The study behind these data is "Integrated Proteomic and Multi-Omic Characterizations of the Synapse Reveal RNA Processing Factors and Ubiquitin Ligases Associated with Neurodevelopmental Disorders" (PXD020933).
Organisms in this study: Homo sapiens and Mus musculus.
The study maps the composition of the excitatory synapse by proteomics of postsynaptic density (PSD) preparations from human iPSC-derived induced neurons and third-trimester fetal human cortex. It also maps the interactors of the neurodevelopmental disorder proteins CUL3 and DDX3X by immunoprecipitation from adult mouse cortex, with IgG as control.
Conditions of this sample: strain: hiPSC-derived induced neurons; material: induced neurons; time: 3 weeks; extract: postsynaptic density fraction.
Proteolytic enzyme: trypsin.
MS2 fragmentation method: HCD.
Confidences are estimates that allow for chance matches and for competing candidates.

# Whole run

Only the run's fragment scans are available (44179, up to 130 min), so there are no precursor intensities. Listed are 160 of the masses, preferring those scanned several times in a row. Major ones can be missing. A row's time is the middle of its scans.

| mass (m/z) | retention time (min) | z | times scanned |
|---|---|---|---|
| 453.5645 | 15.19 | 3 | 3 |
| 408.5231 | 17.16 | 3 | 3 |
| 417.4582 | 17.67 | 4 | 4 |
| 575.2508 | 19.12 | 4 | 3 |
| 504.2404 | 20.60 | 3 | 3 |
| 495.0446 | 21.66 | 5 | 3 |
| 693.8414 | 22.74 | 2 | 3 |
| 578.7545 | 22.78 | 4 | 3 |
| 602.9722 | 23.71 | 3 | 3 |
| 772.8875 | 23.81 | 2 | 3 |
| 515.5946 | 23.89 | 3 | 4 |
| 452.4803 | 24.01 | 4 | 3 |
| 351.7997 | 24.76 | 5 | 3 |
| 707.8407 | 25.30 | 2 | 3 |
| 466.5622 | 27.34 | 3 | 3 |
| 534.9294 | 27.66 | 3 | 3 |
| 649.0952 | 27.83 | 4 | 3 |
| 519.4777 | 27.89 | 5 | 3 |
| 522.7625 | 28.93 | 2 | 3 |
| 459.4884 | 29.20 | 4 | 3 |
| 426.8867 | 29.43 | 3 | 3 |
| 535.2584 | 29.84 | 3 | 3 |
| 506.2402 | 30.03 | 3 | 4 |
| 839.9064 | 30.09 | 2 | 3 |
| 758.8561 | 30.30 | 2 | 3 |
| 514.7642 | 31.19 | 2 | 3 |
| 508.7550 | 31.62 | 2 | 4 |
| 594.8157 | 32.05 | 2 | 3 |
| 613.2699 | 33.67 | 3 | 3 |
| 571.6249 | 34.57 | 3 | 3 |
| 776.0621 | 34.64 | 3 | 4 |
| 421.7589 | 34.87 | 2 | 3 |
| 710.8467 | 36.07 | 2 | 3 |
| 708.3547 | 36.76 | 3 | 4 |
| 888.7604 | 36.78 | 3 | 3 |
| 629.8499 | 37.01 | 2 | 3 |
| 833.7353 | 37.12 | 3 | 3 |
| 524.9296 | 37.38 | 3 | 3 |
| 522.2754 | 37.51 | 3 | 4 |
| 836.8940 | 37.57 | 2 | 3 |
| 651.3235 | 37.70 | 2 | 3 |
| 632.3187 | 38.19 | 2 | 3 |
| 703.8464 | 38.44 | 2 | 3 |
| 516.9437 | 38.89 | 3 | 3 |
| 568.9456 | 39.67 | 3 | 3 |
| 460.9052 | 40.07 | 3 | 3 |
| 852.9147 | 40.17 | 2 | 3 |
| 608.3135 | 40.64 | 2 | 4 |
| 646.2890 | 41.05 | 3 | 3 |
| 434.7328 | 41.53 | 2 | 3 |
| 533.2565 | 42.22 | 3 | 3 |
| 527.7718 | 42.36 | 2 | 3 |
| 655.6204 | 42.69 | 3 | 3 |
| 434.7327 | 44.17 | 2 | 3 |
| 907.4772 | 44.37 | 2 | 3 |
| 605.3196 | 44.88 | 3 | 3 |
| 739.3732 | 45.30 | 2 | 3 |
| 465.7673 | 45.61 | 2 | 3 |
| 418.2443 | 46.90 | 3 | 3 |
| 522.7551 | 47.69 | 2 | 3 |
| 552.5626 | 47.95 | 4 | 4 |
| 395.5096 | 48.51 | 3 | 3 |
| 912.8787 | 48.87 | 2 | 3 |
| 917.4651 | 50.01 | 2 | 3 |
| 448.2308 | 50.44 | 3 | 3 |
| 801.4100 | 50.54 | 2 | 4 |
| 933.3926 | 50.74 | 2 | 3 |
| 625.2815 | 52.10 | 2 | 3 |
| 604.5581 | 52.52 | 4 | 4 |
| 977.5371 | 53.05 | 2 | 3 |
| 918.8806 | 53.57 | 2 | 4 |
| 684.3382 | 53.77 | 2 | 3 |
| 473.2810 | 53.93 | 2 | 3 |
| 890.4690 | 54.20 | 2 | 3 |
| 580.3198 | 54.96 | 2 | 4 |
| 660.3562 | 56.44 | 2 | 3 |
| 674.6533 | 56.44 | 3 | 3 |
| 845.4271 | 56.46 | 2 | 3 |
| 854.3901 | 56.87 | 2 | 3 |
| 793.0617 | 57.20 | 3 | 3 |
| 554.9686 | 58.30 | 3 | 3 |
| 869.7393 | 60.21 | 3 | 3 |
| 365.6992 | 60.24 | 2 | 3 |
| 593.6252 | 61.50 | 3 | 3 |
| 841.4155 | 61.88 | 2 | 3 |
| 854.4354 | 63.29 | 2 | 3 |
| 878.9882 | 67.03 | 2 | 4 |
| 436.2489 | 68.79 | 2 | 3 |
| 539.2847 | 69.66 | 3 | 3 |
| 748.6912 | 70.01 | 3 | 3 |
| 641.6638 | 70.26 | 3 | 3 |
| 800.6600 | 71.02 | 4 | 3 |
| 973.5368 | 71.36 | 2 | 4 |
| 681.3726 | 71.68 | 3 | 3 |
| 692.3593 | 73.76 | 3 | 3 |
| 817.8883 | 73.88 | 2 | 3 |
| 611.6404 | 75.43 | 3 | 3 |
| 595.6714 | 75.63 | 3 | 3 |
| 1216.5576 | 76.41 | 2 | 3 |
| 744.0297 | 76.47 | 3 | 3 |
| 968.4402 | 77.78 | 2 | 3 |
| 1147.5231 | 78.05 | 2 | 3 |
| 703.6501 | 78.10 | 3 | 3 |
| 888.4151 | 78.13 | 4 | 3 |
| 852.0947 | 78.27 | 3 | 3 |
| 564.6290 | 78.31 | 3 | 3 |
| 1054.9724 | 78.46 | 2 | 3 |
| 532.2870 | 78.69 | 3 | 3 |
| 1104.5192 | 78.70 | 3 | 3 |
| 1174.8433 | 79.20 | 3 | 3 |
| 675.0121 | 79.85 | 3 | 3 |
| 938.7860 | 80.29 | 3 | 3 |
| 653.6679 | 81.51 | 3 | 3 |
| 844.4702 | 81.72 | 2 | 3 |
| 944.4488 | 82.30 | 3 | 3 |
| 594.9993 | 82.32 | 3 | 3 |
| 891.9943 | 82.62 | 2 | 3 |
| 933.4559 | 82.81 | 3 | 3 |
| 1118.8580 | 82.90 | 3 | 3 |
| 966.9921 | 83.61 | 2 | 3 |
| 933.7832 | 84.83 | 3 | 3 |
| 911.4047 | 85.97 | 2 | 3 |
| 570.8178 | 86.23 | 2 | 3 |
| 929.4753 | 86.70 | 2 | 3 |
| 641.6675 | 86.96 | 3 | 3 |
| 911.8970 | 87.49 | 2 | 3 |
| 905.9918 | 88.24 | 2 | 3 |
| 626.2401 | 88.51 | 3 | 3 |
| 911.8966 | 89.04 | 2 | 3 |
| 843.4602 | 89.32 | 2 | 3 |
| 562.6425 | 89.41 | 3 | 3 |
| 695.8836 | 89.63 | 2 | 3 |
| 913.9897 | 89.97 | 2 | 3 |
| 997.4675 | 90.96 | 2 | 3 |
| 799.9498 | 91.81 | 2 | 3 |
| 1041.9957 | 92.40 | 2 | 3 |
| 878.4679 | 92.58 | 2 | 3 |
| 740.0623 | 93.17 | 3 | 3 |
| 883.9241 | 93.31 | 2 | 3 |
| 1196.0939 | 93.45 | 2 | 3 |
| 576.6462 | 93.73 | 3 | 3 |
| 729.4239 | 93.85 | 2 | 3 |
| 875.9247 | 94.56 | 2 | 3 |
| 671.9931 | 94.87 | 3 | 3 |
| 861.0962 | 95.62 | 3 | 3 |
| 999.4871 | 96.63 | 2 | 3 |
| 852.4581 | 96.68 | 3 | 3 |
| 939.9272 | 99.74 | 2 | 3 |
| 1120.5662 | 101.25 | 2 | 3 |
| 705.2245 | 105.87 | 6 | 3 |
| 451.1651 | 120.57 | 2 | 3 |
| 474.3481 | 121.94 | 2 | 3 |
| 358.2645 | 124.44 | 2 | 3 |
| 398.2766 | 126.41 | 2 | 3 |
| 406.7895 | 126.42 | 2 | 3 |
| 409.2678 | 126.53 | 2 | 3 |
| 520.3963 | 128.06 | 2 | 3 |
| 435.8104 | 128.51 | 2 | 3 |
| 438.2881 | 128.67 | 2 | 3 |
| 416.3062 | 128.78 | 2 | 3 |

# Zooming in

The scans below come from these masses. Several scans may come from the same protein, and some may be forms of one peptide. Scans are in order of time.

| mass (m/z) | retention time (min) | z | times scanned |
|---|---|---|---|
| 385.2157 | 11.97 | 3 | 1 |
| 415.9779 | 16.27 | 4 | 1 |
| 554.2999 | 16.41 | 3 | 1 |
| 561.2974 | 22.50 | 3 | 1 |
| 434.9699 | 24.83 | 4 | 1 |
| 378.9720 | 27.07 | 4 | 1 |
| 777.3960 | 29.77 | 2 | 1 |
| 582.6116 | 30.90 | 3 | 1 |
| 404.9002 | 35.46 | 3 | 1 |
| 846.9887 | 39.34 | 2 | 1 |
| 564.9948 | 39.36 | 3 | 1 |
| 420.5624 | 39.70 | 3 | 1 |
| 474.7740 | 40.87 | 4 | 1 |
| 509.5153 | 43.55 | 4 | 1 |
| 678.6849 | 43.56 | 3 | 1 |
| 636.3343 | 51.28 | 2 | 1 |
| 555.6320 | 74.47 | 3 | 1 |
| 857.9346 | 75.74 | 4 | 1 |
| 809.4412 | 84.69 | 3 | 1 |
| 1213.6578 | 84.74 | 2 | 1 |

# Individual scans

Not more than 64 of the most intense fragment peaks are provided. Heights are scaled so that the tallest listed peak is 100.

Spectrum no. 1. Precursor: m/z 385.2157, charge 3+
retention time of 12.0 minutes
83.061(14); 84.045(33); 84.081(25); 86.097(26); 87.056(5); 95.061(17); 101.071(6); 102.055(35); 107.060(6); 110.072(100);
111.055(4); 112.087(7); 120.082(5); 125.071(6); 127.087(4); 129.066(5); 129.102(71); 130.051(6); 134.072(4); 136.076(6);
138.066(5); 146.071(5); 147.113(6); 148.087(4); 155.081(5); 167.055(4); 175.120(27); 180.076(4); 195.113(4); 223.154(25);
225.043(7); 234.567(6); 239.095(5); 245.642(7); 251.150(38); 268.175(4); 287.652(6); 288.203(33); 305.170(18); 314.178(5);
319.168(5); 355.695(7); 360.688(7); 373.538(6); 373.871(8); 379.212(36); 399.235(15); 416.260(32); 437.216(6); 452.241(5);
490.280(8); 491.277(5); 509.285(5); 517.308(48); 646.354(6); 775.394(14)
Rank 1: HLKEETQLR - 99%
Peaks accounted for: 84.045 is imm E-H2O, 84.081 is imm K-NH3, 86.097 is imm L/I, 101.071 is imm Q, 102.055 is imm E, 110.072 is imm H, 112.087 is imm R-NH3, 175.120 is y1, 223.154 is a2, 245.642 is b4-H2O(2+), 251.150 is b2, 288.203 is y2, 319.168 is b5(2+), 360.688 is b6-H2O(2+), 379.212 is precursor-H2O(3+), 399.235 is y3-NH3, 416.260 is y3, 452.241 is y7(2+), 490.280 is b4-H2O, 517.308 is y4, 646.354 is y5, 775.394 is y6

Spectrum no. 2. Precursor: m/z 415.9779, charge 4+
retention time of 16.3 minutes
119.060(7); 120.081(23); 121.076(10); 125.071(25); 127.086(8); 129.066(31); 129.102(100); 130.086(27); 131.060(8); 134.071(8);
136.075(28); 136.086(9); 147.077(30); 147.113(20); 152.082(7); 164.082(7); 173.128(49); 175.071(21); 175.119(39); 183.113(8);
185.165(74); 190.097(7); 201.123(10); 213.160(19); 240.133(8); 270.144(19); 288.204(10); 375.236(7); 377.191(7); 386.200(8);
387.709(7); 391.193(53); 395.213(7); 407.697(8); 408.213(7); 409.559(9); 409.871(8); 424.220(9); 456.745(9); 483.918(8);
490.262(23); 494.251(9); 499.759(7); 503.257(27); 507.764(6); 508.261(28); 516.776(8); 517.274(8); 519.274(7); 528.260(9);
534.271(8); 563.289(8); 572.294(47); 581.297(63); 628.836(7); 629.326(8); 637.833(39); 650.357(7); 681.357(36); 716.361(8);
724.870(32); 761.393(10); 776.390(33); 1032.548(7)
Rank 1: VISSIEQKTERNEK - 99%
Peaks accounted for: 129.102 is y1-H2O, 130.086 is y1-NH3, 147.113 is y1, 185.165 is a2, 213.160 is b2, 508.261 is y8-NH3(2+), 516.776 is y8(2+), 517.274 is y8(2+) M+1, 572.294 is y9-H2O(2+), 581.297 is y9(2+), 628.836 is y10-H2O(2+), 629.326 is y10-NH3(2+), 637.833 is y10(2+), 681.357 is y11(2+), 716.361 is y12-NH3(2+), 724.870 is y12(2+), 776.390 is y6, 1032.548 is y8

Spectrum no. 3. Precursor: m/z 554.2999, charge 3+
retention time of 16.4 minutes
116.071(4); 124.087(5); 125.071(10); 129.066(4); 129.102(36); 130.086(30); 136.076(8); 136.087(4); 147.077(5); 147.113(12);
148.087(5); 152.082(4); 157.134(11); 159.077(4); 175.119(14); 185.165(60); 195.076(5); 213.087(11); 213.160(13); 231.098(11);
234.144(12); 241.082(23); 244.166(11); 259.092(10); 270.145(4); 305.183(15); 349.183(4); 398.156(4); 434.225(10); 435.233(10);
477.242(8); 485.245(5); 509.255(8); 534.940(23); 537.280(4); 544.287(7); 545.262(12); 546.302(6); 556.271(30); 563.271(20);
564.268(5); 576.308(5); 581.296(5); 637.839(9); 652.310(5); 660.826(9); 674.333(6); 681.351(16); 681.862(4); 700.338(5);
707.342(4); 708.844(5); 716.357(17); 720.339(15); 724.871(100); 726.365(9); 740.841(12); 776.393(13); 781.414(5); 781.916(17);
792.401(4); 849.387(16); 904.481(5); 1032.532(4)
The same neutral mass as scan 2, in a different charge state and at about the same time. Recurring here: that scan's b2, y1, y6, y9(2+), y10(2+), y11(2+) and y12(2+).
Rank 1: VISSIEQKTERNEK - 99%
Peaks accounted for: 129.102 is y1-H2O, 130.086 is y1-NH3, 147.113 is y1, 185.165 is a2, 213.160 is b2, 546.302 is y4, 581.296 is y9(2+), 637.839 is y10(2+), 681.351 is y11(2+), 716.357 is y12-NH3(2+), 724.871 is y12(2+), 776.393 is y6, 781.414 is y13(2+), 904.481 is y7

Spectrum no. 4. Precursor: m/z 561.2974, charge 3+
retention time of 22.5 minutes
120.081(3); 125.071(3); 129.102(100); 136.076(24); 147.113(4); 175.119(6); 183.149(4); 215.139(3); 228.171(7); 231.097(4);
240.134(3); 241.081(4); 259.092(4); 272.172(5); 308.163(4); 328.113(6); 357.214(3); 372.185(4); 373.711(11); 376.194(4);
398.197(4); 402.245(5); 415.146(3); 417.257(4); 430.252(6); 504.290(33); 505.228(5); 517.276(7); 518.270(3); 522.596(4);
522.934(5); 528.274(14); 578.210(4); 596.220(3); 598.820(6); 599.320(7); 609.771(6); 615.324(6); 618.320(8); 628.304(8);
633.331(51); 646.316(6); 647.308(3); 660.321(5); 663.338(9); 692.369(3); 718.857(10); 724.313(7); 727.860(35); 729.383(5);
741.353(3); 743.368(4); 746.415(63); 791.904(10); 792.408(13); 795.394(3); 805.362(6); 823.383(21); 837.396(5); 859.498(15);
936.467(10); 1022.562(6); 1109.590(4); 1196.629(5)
Rank 1: VKEESSYILESNRK - 50%; else VKEESSYLLESNRK - 50%
The sequence fits with Ile and with Leu.
Peaks accounted for (top candidate): 129.102 is y1-H2O, 136.076 is imm Y, 147.113 is y1, 228.171 is b2, 231.097 is EE-CO internal, 241.081 is EE-H2O internal, 259.092 is EE internal, 308.163 is y5-H2O(2+), 357.214 is b3, 373.711 is y6(2+), 417.257 is y3, 430.252 is y7(2+), 504.290 is y4, 528.274 is y13(3+), 598.820 is y10(2+), 599.320 is y10(2+) M+1, 615.324 is y5-H2O, 633.331 is y5, 660.321 is b6, 663.338 is y11(2+), 718.857 is y12-H2O(2+), 727.860 is y12(2+), 729.383 is y6-NH3, 746.415 is y6, 791.904 is y13(2+), 792.408 is y13(2+) M+1, 795.394 is a7, 823.383 is b7, 859.498 is y7, 936.467 is b8, 1022.562 is y8, 1109.590 is y9, 1196.629 is y10
Probably co-isolated: KFQGIKHEC(cam)QANGPEDLNR [z=4] - 175.119 is y1, 402.245 is y3, 517.276 is y4, 646.316 is y5, 743.368 is y6

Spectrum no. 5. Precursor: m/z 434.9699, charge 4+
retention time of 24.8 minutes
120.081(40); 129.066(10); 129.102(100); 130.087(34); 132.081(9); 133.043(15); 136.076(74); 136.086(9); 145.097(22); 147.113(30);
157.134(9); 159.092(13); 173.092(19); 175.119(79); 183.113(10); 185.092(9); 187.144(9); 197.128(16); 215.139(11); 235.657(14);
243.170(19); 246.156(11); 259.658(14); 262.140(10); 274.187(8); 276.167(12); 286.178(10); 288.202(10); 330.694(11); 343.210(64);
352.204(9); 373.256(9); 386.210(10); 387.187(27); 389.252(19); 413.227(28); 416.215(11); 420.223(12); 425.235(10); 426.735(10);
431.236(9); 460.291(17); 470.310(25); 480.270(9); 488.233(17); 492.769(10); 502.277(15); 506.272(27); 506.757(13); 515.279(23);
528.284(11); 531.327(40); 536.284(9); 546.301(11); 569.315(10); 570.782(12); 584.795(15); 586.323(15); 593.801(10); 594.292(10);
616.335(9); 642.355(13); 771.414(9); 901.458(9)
Rank 1: LKGHTSFVNSC(cam)YPAR - 99%
Peaks accounted for: 120.081 is imm F, 133.043 is imm C(cam), 136.076 is imm Y, 175.119 is y1, 246.156 is y2, 343.210 is y3, 386.210 is b7(2+), 426.735 is b8-H2O(2+), 492.769 is b9(2+), 506.272 is y4, 536.284 is b10(2+), 771.414 is b7

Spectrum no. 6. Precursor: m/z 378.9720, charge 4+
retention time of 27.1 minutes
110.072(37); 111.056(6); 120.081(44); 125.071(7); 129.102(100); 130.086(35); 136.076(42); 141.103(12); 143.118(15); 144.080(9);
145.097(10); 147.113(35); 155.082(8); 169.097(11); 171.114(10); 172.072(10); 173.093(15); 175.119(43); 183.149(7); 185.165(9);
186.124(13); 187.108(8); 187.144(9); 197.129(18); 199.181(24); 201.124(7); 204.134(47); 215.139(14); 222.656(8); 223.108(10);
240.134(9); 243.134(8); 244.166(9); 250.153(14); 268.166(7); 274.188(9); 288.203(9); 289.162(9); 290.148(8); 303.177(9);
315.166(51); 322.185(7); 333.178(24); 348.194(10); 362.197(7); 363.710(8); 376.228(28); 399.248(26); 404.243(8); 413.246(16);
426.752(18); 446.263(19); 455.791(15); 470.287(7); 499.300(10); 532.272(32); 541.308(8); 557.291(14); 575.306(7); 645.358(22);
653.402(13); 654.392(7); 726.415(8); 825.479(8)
Rank 1: ATKKEPAVLELEGK - 99%
Peaks accounted for: 129.102 is y1-H2O, 130.086 is y1-NH3, 145.097 is a2, 147.113 is y1, 155.082 is b2-H2O, 173.093 is b2, 186.124 is y2-H2O, 187.108 is y2-NH3, 204.134 is y2, 268.166 is PAV internal, 315.166 is y3-H2O, 333.178 is y3, 363.710 is b7(2+), 404.243 is b8-H2O(2+), 413.246 is b8(2+), 446.263 is y4, 557.291 is y5-H2O, 575.306 is y5, 726.415 is b7, 825.479 is b8

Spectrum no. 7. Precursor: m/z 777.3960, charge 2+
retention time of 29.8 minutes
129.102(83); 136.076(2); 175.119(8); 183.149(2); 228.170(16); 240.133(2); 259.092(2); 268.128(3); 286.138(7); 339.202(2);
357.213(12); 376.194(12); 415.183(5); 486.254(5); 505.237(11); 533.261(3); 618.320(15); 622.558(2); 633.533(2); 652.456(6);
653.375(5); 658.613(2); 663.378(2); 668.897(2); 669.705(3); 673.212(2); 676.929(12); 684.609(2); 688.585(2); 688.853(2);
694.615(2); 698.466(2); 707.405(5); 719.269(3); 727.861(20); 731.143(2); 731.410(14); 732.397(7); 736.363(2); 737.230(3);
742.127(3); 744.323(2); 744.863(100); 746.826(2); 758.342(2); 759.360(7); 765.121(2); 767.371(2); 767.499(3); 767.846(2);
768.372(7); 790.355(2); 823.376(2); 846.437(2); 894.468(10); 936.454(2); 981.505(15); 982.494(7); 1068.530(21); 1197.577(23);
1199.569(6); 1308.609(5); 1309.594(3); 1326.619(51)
Rank 1: VKEESSYILESNR - 50%; else VKEESSYLLESNR - 50%
The sequence fits with Ile and with Leu.
Peaks accounted for (top candidate): 136.076 is imm Y, 175.119 is y1, 228.170 is b2, 259.092 is EE internal, 339.202 is b3-H2O, 357.213 is b3, 376.194 is y3, 486.254 is b4, 505.237 is y4, 618.320 is y5, 727.861 is y12(2+), 731.410 is y6, 823.376 is b7, 894.468 is y7, 981.505 is y8, 1068.530 is y9, 1197.577 is y10, 1308.609 is y11-H2O, 1309.594 is y11-NH3, 1326.619 is y11

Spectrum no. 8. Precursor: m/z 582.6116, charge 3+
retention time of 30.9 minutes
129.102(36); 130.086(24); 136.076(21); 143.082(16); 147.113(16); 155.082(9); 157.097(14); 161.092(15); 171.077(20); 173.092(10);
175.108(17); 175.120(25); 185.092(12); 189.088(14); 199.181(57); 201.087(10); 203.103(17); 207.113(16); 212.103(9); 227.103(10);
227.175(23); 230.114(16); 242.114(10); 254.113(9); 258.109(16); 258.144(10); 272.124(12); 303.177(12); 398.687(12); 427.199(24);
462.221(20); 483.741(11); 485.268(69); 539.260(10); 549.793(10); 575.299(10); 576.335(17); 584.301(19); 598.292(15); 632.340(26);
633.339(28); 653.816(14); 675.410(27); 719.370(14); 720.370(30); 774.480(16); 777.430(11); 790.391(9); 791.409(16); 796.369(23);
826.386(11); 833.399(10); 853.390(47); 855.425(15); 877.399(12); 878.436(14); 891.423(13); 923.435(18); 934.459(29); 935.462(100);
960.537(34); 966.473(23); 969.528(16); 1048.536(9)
Rank 1: STSFQTQLGPSGHDAGR - 90%
Peaks accounted for: 161.092 is a2, 171.077 is b2-H2O, 175.120 is y1, 189.088 is b2, 242.114 is GPS internal, 258.109 is b3-H2O, 303.177 is y3, 398.687 is y8(2+), 427.199 is y9(2+), 483.741 is y10(2+), 539.260 is y11-NH3(2+), 598.292 is y12(2+), 653.816 is y13-NH3(2+), 796.369 is y8, 853.390 is y9, 966.473 is y10

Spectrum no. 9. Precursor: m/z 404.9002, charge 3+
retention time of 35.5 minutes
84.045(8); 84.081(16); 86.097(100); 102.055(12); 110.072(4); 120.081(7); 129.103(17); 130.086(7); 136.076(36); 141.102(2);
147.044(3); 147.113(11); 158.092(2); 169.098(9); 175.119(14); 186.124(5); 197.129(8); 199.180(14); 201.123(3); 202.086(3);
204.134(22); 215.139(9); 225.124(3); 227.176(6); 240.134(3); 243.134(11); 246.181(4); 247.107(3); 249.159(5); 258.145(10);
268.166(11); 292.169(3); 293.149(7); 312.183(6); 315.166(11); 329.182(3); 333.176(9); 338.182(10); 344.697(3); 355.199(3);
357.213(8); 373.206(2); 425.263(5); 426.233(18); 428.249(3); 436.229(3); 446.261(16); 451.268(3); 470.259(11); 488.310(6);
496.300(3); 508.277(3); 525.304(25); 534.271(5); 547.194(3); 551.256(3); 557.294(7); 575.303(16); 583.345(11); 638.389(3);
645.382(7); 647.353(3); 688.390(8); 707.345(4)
Compared with scan 6, this peptide measures about 300.18 Da lighter. Shared peaks include scan 6's y1, y2, y3, y4 and y5. Moved by the same mass: scan 6's b7 to 426.233 (b4 here), b8 to 525.304 (b5 here).
Rank 1: KEPAVLELEGK - 99%
Peaks accounted for: 84.045 is imm E-H2O, 84.081 is imm K-NH3, 86.097 is imm L/I, 102.055 is imm E, 129.103 is y1-H2O, 130.086 is y1-NH3, 147.113 is y1, 169.098 is b3-H2O(2+), 186.124 is y2-H2O, 204.134 is y2, 215.139 is LE-CO internal, 225.124 is LE-H2O internal, 240.134 is b2-H2O, 243.134 is LE internal, 258.145 is b2, 268.166 is PAV internal, 315.166 is y3-H2O, 333.176 is y3, 344.697 is y6(2+), 355.199 is b3, 426.233 is b4, 428.249 is y4-H2O, 446.261 is y4, 508.277 is b5-NH3, 525.304 is b5, 557.294 is y5-H2O, 575.303 is y5, 638.389 is b6, 688.390 is y6

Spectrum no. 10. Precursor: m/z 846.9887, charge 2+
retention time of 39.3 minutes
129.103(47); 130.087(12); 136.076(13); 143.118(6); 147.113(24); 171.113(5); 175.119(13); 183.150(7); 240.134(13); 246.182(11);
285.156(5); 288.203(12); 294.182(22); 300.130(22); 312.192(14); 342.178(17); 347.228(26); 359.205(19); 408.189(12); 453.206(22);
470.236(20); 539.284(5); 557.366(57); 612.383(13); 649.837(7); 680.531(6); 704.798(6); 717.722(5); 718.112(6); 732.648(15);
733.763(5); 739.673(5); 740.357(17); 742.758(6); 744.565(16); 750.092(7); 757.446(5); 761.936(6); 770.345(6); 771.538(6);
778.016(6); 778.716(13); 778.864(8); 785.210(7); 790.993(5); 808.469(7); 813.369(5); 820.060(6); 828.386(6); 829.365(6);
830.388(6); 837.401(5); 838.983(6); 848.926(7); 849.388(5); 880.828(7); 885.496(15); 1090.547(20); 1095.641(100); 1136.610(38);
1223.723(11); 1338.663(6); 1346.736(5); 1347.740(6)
Rank 1: GLNGQKPLGAAEPITVK - 99%
Peaks accounted for: 129.103 is y1-H2O, 130.087 is y1-NH3, 143.118 is a2, 147.113 is y1, 171.113 is b2, 246.182 is y2, 285.156 is b3, 294.182 is PIT-H2O internal, 300.130 is NGQ internal, 312.192 is PIT internal, 342.178 is b4, 347.228 is y3, 453.206 is b5-NH3, 470.236 is b5, 539.284 is PLGAAE internal, 557.366 is y5, 757.446 is y7, 761.936 is y15(2+), 808.469 is b8, 885.496 is y9, 1095.641 is y11, 1136.610 is b12, 1346.736 is b14, 1347.740 is b14 M+1

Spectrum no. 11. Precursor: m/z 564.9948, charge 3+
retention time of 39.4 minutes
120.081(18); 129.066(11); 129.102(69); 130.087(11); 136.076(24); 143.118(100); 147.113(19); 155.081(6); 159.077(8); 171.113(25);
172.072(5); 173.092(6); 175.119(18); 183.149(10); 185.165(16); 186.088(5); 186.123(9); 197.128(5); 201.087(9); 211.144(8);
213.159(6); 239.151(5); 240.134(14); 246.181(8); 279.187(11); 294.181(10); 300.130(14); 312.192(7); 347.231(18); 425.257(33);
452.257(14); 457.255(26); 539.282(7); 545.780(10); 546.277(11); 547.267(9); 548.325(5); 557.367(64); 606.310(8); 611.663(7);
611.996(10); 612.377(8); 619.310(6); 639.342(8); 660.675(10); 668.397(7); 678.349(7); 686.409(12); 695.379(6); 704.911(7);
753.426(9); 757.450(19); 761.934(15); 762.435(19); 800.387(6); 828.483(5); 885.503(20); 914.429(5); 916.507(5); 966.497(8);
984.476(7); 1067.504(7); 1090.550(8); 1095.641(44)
Same neutral mass as scan 10, in a different charge state and at about the same time. Shared peaks include scan 10's y1, y2, y3, y5, y7, y9, y11 and y15(2+).
Rank 1: GLNGQKPLGAAEPITVK - 99%
Peaks accounted for: 129.066 is GA internal, 129.102 is y1-H2O, 130.087 is y1-NH3, 143.118 is a2, 147.113 is y1, 171.113 is b2, 172.072 is NG internal, 173.092 is AE-CO internal, 183.149 is PL-CO internal, 186.088 is GQ internal, 201.087 is AE internal, 211.144 is PL internal, 246.181 is y2, 279.187 is y5(2+), 294.181 is PIT-H2O internal, 300.130 is NGQ internal, 312.192 is PIT internal, 347.231 is y3, 539.282 is PLGAAE internal, 548.325 is y11(2+), 557.367 is y5, 612.377 is y12(2+), 668.397 is y6-H2O, 686.409 is y6, 695.379 is b7, 704.911 is y14(2+), 753.426 is y15-NH3(2+), 757.450 is y7, 761.934 is y15(2+), 762.435 is y15(2+) M+1, 828.483 is y8, 885.503 is y9, 1095.641 is y11

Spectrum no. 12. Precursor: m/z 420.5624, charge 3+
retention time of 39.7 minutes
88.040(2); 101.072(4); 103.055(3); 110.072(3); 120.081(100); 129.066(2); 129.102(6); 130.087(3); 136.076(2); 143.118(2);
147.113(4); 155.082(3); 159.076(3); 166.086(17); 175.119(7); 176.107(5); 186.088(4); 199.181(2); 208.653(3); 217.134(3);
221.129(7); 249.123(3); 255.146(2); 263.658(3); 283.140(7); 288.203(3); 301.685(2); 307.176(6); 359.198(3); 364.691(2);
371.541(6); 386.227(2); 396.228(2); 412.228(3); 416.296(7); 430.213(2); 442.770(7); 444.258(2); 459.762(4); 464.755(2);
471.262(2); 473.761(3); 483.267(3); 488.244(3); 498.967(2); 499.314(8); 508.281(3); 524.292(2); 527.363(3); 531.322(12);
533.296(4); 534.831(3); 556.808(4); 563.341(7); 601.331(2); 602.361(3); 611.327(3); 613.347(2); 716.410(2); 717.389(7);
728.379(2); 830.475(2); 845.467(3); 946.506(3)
Rank 1: VEGGSLDRSALR - 90%
Peaks accounted for: 175.119 is y1, 288.203 is y2, 301.685 is y5(2+), 359.198 is y6(2+), 602.361 is y5, 717.389 is y6, 830.475 is y7

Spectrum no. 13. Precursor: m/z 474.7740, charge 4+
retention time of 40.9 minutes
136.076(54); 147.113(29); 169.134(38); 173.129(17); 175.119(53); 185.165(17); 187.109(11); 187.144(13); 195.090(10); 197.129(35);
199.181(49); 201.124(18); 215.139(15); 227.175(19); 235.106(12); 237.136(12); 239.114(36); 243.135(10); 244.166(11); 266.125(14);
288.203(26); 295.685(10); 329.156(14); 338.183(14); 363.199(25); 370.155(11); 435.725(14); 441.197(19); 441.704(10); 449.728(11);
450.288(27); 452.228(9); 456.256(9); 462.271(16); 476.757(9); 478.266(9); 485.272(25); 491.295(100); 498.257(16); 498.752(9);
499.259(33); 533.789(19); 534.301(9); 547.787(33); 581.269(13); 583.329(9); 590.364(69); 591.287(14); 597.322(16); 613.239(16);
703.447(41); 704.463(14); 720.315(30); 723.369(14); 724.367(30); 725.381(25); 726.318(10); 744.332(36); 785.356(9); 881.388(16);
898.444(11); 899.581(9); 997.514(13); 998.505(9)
Rank 1: AGHFDKEIVPVLVSTRK - 99%
Peaks accounted for: 147.113 is y1, 266.125 is b3, 295.685 is y5(2+), 449.728 is b8(2+), 450.288 is y8(2+), 491.295 is y4, 499.259 is b9(2+), 547.787 is b10(2+), 590.364 is y5, 597.322 is b11(2+), 703.447 is y6, 785.356 is b7, 898.444 is b8, 997.514 is b9

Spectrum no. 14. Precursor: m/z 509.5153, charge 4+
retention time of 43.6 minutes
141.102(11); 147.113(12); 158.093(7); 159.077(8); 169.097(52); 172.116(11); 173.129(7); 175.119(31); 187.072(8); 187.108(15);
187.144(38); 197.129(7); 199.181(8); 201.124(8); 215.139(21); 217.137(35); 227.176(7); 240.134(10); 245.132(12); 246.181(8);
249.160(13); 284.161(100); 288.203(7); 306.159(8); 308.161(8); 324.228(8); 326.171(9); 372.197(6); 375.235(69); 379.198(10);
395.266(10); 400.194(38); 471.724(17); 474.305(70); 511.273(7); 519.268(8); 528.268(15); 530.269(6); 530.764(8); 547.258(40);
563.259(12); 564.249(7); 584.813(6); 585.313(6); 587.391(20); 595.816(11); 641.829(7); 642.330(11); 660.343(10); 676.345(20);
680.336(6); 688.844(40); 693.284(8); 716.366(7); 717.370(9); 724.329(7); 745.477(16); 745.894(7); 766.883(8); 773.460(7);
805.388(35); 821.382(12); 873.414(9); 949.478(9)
Rank 1: MLEKDVC(cam)EKQDALVSLR with an M+1 precursor - 99%
Peaks accounted for: 158.093 is y1-NH3, 175.119 is y1, 217.137 is a2, 245.132 is b2, 288.203 is y2, 375.235 is y3, 474.305 is y4, 587.391 is y5, 716.366 is b6, 717.370 is b6 M+1, 724.329 is b12(2+), 766.883 is y13(2+), 773.460 is y7

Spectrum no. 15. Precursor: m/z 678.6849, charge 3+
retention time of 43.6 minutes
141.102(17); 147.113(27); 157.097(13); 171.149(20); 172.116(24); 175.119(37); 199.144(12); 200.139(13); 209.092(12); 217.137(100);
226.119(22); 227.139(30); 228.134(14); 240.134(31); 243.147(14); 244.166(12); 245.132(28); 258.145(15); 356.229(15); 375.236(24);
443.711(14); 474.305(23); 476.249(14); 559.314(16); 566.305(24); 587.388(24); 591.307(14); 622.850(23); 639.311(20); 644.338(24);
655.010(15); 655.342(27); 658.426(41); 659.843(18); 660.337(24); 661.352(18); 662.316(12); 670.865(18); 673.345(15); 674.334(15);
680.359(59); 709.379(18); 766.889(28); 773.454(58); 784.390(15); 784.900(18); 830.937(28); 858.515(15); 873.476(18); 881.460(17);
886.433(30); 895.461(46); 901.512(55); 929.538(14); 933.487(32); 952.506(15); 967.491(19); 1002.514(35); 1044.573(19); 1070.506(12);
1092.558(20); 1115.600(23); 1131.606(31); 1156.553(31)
Rank 1: MLEKDVC(cam)EKQDALVSLR - 99%
Peaks accounted for: 175.119 is y1, 217.137 is a2, 245.132 is b2, 375.236 is y3, 474.305 is y4, 587.388 is y5, 658.426 is y6, 659.843 is y11(2+), 709.379 is y12(2+), 766.889 is y13(2+), 773.454 is y7, 830.937 is y14(2+), 895.461 is y15(2+), 901.512 is y8

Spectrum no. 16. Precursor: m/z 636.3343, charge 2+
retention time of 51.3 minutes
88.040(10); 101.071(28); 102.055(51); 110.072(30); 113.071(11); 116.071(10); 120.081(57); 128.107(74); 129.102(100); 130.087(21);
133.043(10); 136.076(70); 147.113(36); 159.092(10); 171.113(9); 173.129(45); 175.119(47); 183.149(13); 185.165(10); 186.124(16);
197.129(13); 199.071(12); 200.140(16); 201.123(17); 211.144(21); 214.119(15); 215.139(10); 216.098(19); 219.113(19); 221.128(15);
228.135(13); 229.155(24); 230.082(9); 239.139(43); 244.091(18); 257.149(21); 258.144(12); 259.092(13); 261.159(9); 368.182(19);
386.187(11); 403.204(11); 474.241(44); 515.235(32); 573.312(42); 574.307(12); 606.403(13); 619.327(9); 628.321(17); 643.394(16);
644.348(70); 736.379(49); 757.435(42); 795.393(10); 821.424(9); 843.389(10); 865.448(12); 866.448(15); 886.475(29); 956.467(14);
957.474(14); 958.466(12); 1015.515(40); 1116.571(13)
Rank 1: (ac)-LTEELAVANNR - 85%; else something else - 15%
Peaks accounted for: 102.055 is imm E, 128.107 is a1, 175.119 is y1, 229.155 is a2, 239.139 is b2-H2O, 257.149 is b2, 368.182 is b3-H2O, 386.187 is b3, 403.204 is y3, 474.241 is y4, 515.235 is b4, 573.312 is y5, 628.321 is b5, 644.348 is y6, 757.435 is y7, 886.475 is y8, 1015.515 is y9, 1116.571 is y10

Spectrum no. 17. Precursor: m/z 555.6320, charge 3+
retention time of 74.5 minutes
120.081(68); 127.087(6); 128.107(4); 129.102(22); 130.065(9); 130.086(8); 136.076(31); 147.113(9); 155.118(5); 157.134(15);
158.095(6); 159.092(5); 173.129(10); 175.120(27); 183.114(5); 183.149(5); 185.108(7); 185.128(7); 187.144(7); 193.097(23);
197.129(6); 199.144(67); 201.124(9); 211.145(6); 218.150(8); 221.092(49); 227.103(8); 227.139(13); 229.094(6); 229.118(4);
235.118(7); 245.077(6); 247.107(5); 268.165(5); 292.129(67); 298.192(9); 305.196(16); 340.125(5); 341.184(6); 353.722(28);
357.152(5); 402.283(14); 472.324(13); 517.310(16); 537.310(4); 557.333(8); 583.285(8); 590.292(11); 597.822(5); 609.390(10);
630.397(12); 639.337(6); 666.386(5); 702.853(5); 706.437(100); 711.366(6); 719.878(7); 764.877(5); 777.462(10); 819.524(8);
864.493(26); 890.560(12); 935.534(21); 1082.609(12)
Rank 1: (+26)-SLNNQFASFIDKVR - 75%; else something else - 25%
Peaks accounted for: 120.081 is imm F, 158.095 is y1-NH3, 175.120 is y1, 199.144 is a2, 227.139 is b2, 341.184 is b3, 357.152 is NNQ internal, 402.283 is y3, 517.310 is y4, 583.285 is b5, 630.397 is y5, 711.366 is y12-NH3(2+), 719.878 is y12(2+), 777.462 is y6, 864.493 is y7, 935.534 is y8, 1082.609 is y9

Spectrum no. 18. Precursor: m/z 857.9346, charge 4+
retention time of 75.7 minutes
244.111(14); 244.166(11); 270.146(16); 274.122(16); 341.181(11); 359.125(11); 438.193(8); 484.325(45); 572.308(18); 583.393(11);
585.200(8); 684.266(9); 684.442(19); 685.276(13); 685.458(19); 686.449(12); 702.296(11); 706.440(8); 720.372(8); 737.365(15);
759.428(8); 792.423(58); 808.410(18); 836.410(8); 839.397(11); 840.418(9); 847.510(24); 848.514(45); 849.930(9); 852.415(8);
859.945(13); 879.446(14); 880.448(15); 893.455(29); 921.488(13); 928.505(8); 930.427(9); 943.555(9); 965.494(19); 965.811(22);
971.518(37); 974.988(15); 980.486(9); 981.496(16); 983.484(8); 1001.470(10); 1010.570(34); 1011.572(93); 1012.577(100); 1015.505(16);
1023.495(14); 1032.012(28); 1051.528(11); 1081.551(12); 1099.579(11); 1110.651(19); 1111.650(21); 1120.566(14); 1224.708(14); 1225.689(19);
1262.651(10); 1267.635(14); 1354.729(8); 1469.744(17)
Rank 1: DKITGQSLGYGFVNYSDPNDADKAINTLNGLK - 90%
Peaks accounted for: 759.428 is y7, 792.423 is y15(2+), 849.930 is y16(2+), 893.455 is y17(2+), 943.555 is y9, 974.988 is y18(2+), 1023.495 is y19-NH3(2+), 1032.012 is y19(2+), 1081.551 is y20(2+), 1120.566 is b11, 1267.635 is b12, 1354.729 is y13-H2O, 1469.744 is y14-NH3

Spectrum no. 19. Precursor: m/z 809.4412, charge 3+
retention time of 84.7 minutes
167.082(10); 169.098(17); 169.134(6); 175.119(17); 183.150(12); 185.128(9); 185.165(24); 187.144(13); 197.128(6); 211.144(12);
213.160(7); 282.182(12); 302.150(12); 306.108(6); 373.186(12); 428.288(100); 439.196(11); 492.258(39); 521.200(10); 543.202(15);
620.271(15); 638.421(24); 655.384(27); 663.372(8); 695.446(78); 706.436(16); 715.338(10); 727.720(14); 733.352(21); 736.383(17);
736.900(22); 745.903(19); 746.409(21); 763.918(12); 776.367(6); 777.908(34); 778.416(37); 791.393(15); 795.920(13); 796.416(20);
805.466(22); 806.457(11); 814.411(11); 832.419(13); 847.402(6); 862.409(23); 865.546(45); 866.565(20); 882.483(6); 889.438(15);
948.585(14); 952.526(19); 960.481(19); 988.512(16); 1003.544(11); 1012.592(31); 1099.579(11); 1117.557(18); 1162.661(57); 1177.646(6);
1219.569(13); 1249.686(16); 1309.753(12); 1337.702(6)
Rank 1: IVSW(diox)SQVGVEPSIM(ox)GIGPIPAIK - 85%; else something else - 15%
Peaks accounted for: 185.165 is a2, 213.160 is b2, 282.182 is b3-H2O, 428.288 is y4, 521.200 is SW(diox)SQ internal, 638.421 is y6, 655.384 is y13(2+), 695.446 is y7, 715.338 is b6-H2O, 733.352 is b6, 814.411 is b7-H2O, 832.419 is b7, 865.546 is y9, 889.438 is b8, 948.585 is y10-CH4SO, 988.512 is b9, 1012.592 is y10, 1117.557 is b10, 1309.753 is y13

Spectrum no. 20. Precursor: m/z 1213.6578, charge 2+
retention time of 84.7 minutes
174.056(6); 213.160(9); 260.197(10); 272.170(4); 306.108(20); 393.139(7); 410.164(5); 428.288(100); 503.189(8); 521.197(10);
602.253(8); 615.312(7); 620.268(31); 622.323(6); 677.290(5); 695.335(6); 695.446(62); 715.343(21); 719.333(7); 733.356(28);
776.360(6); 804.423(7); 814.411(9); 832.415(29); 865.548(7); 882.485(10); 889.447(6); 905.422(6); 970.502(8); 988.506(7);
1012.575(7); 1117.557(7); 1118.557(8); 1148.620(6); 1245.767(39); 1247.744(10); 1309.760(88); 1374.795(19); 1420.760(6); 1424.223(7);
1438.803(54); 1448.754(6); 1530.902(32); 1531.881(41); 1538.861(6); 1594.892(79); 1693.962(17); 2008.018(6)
The same neutral mass as scan 19, at another charge and at about the same time. Shared peaks include scan 19's b7, b8, b9, b10, y4, y7, y9 and y13.
Rank 1: IVSW(diox)SQVGVEPSIM(ox)GIGPIPAIK - 85%; else something else - 15%
Peaks accounted for: 213.160 is b2, 260.197 is y2, 306.108 is SW(diox) internal, 393.139 is SW(diox)S internal, 428.288 is y4, 521.197 is SW(diox)SQ internal, 695.446 is y7, 715.343 is b6-H2O, 733.356 is b6, 804.423 is a7, 814.411 is b7-H2O, 832.415 is b7, 865.548 is y9, 889.447 is b8, 970.502 is b9-H2O, 988.506 is b9, 1117.557 is b10, 1118.557 is b10 M+1, 1245.767 is y13-CH4SO, 1309.760 is y13, 1374.795 is y14-CH4SO, 1438.803 is y14, 1530.902 is y16-CH4SO, 1594.892 is y16, 1693.962 is y17

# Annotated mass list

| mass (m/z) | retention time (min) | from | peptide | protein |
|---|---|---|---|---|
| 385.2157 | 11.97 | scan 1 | HLKEETQLR | RUFY3 |
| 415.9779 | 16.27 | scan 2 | VISSIEQKTERNEK | YWHAB |
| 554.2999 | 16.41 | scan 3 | VISSIEQKTERNEK | YWHAB |
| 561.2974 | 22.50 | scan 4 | VKEESSYILESNRK (I or L uncertain) | RUFY3 |
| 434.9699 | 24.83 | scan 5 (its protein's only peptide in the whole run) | LKGHTSFVNSC(cam)YPAR | SNRNP40 (rests on one peptide) |
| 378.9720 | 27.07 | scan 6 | ATKKEPAVLELEGK | CAP1 |
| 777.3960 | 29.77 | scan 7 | VKEESSYILESNR (I or L uncertain) | RUFY3 |
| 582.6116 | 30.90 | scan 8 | STSFQTQLGPSGHDAGR | BTBD17 |
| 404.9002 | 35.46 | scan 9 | KEPAVLELEGK | CAP1 |
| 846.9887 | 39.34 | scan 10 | GLNGQKPLGAAEPITVK | ELAVL3 |
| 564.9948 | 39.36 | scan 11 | GLNGQKPLGAAEPITVK | ELAVL3 |
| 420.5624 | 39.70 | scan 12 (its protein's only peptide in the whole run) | VEGGSLDRSALR | Vmn2r22 (rests on one peptide) |
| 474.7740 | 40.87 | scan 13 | AGHFDKEIVPVLVSTRK | ACAT2 |
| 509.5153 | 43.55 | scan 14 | MLEKDVC(cam)EKQDALVSLR with an M+1 precursor | RUFY3 |
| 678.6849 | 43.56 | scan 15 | MLEKDVC(cam)EKQDALVSLR | RUFY3 |
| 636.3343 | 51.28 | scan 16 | (ac)-LTEELAVANNR | RUFY3 |
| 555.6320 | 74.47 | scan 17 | (+26)-SLNNQFASFIDKVR (uncertain) | KRT1 (or a close relative), a contaminant, if the peptide is right |
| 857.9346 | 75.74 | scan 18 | DKITGQSLGYGFVNYSDPNDADKAINTLNGLK | ELAVL3 |
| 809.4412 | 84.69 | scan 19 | IVSW(diox)SQVGVEPSIM(ox)GIGPIPAIK | ACAT2 |
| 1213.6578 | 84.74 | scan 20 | IVSW(diox)SQVGVEPSIM(ox)GIGPIPAIK | ACAT2 |

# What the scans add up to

- Scans 1, 4, 7, 14, 15 and 16: 5 peptides of Protein RUFY3 (RUFY3, Q7L099). These scans cover residues 295-305, 316-329, 348-356 and 379-395 of its 469 residues.
- Scans 6 and 9: 2 peptides of Adenylyl cyclase-associated protein 1 (CAP1, Q01518). These scans cover residues 314-327 of its 475 residues.
- Scans 10, 11 and 18: 2 peptides of ELAV-like protein 3 (ELAVL3, Q14576). These scans cover residues 73-104 and 185-201 of its 367 residues.
- Scans 13, 19 and 20: 2 peptides of Acetyl-CoA acetyltransferase, cytosolic (ACAT2, Q9BWD1). These scans cover residues 195-211 and 280-302 of its 397 residues.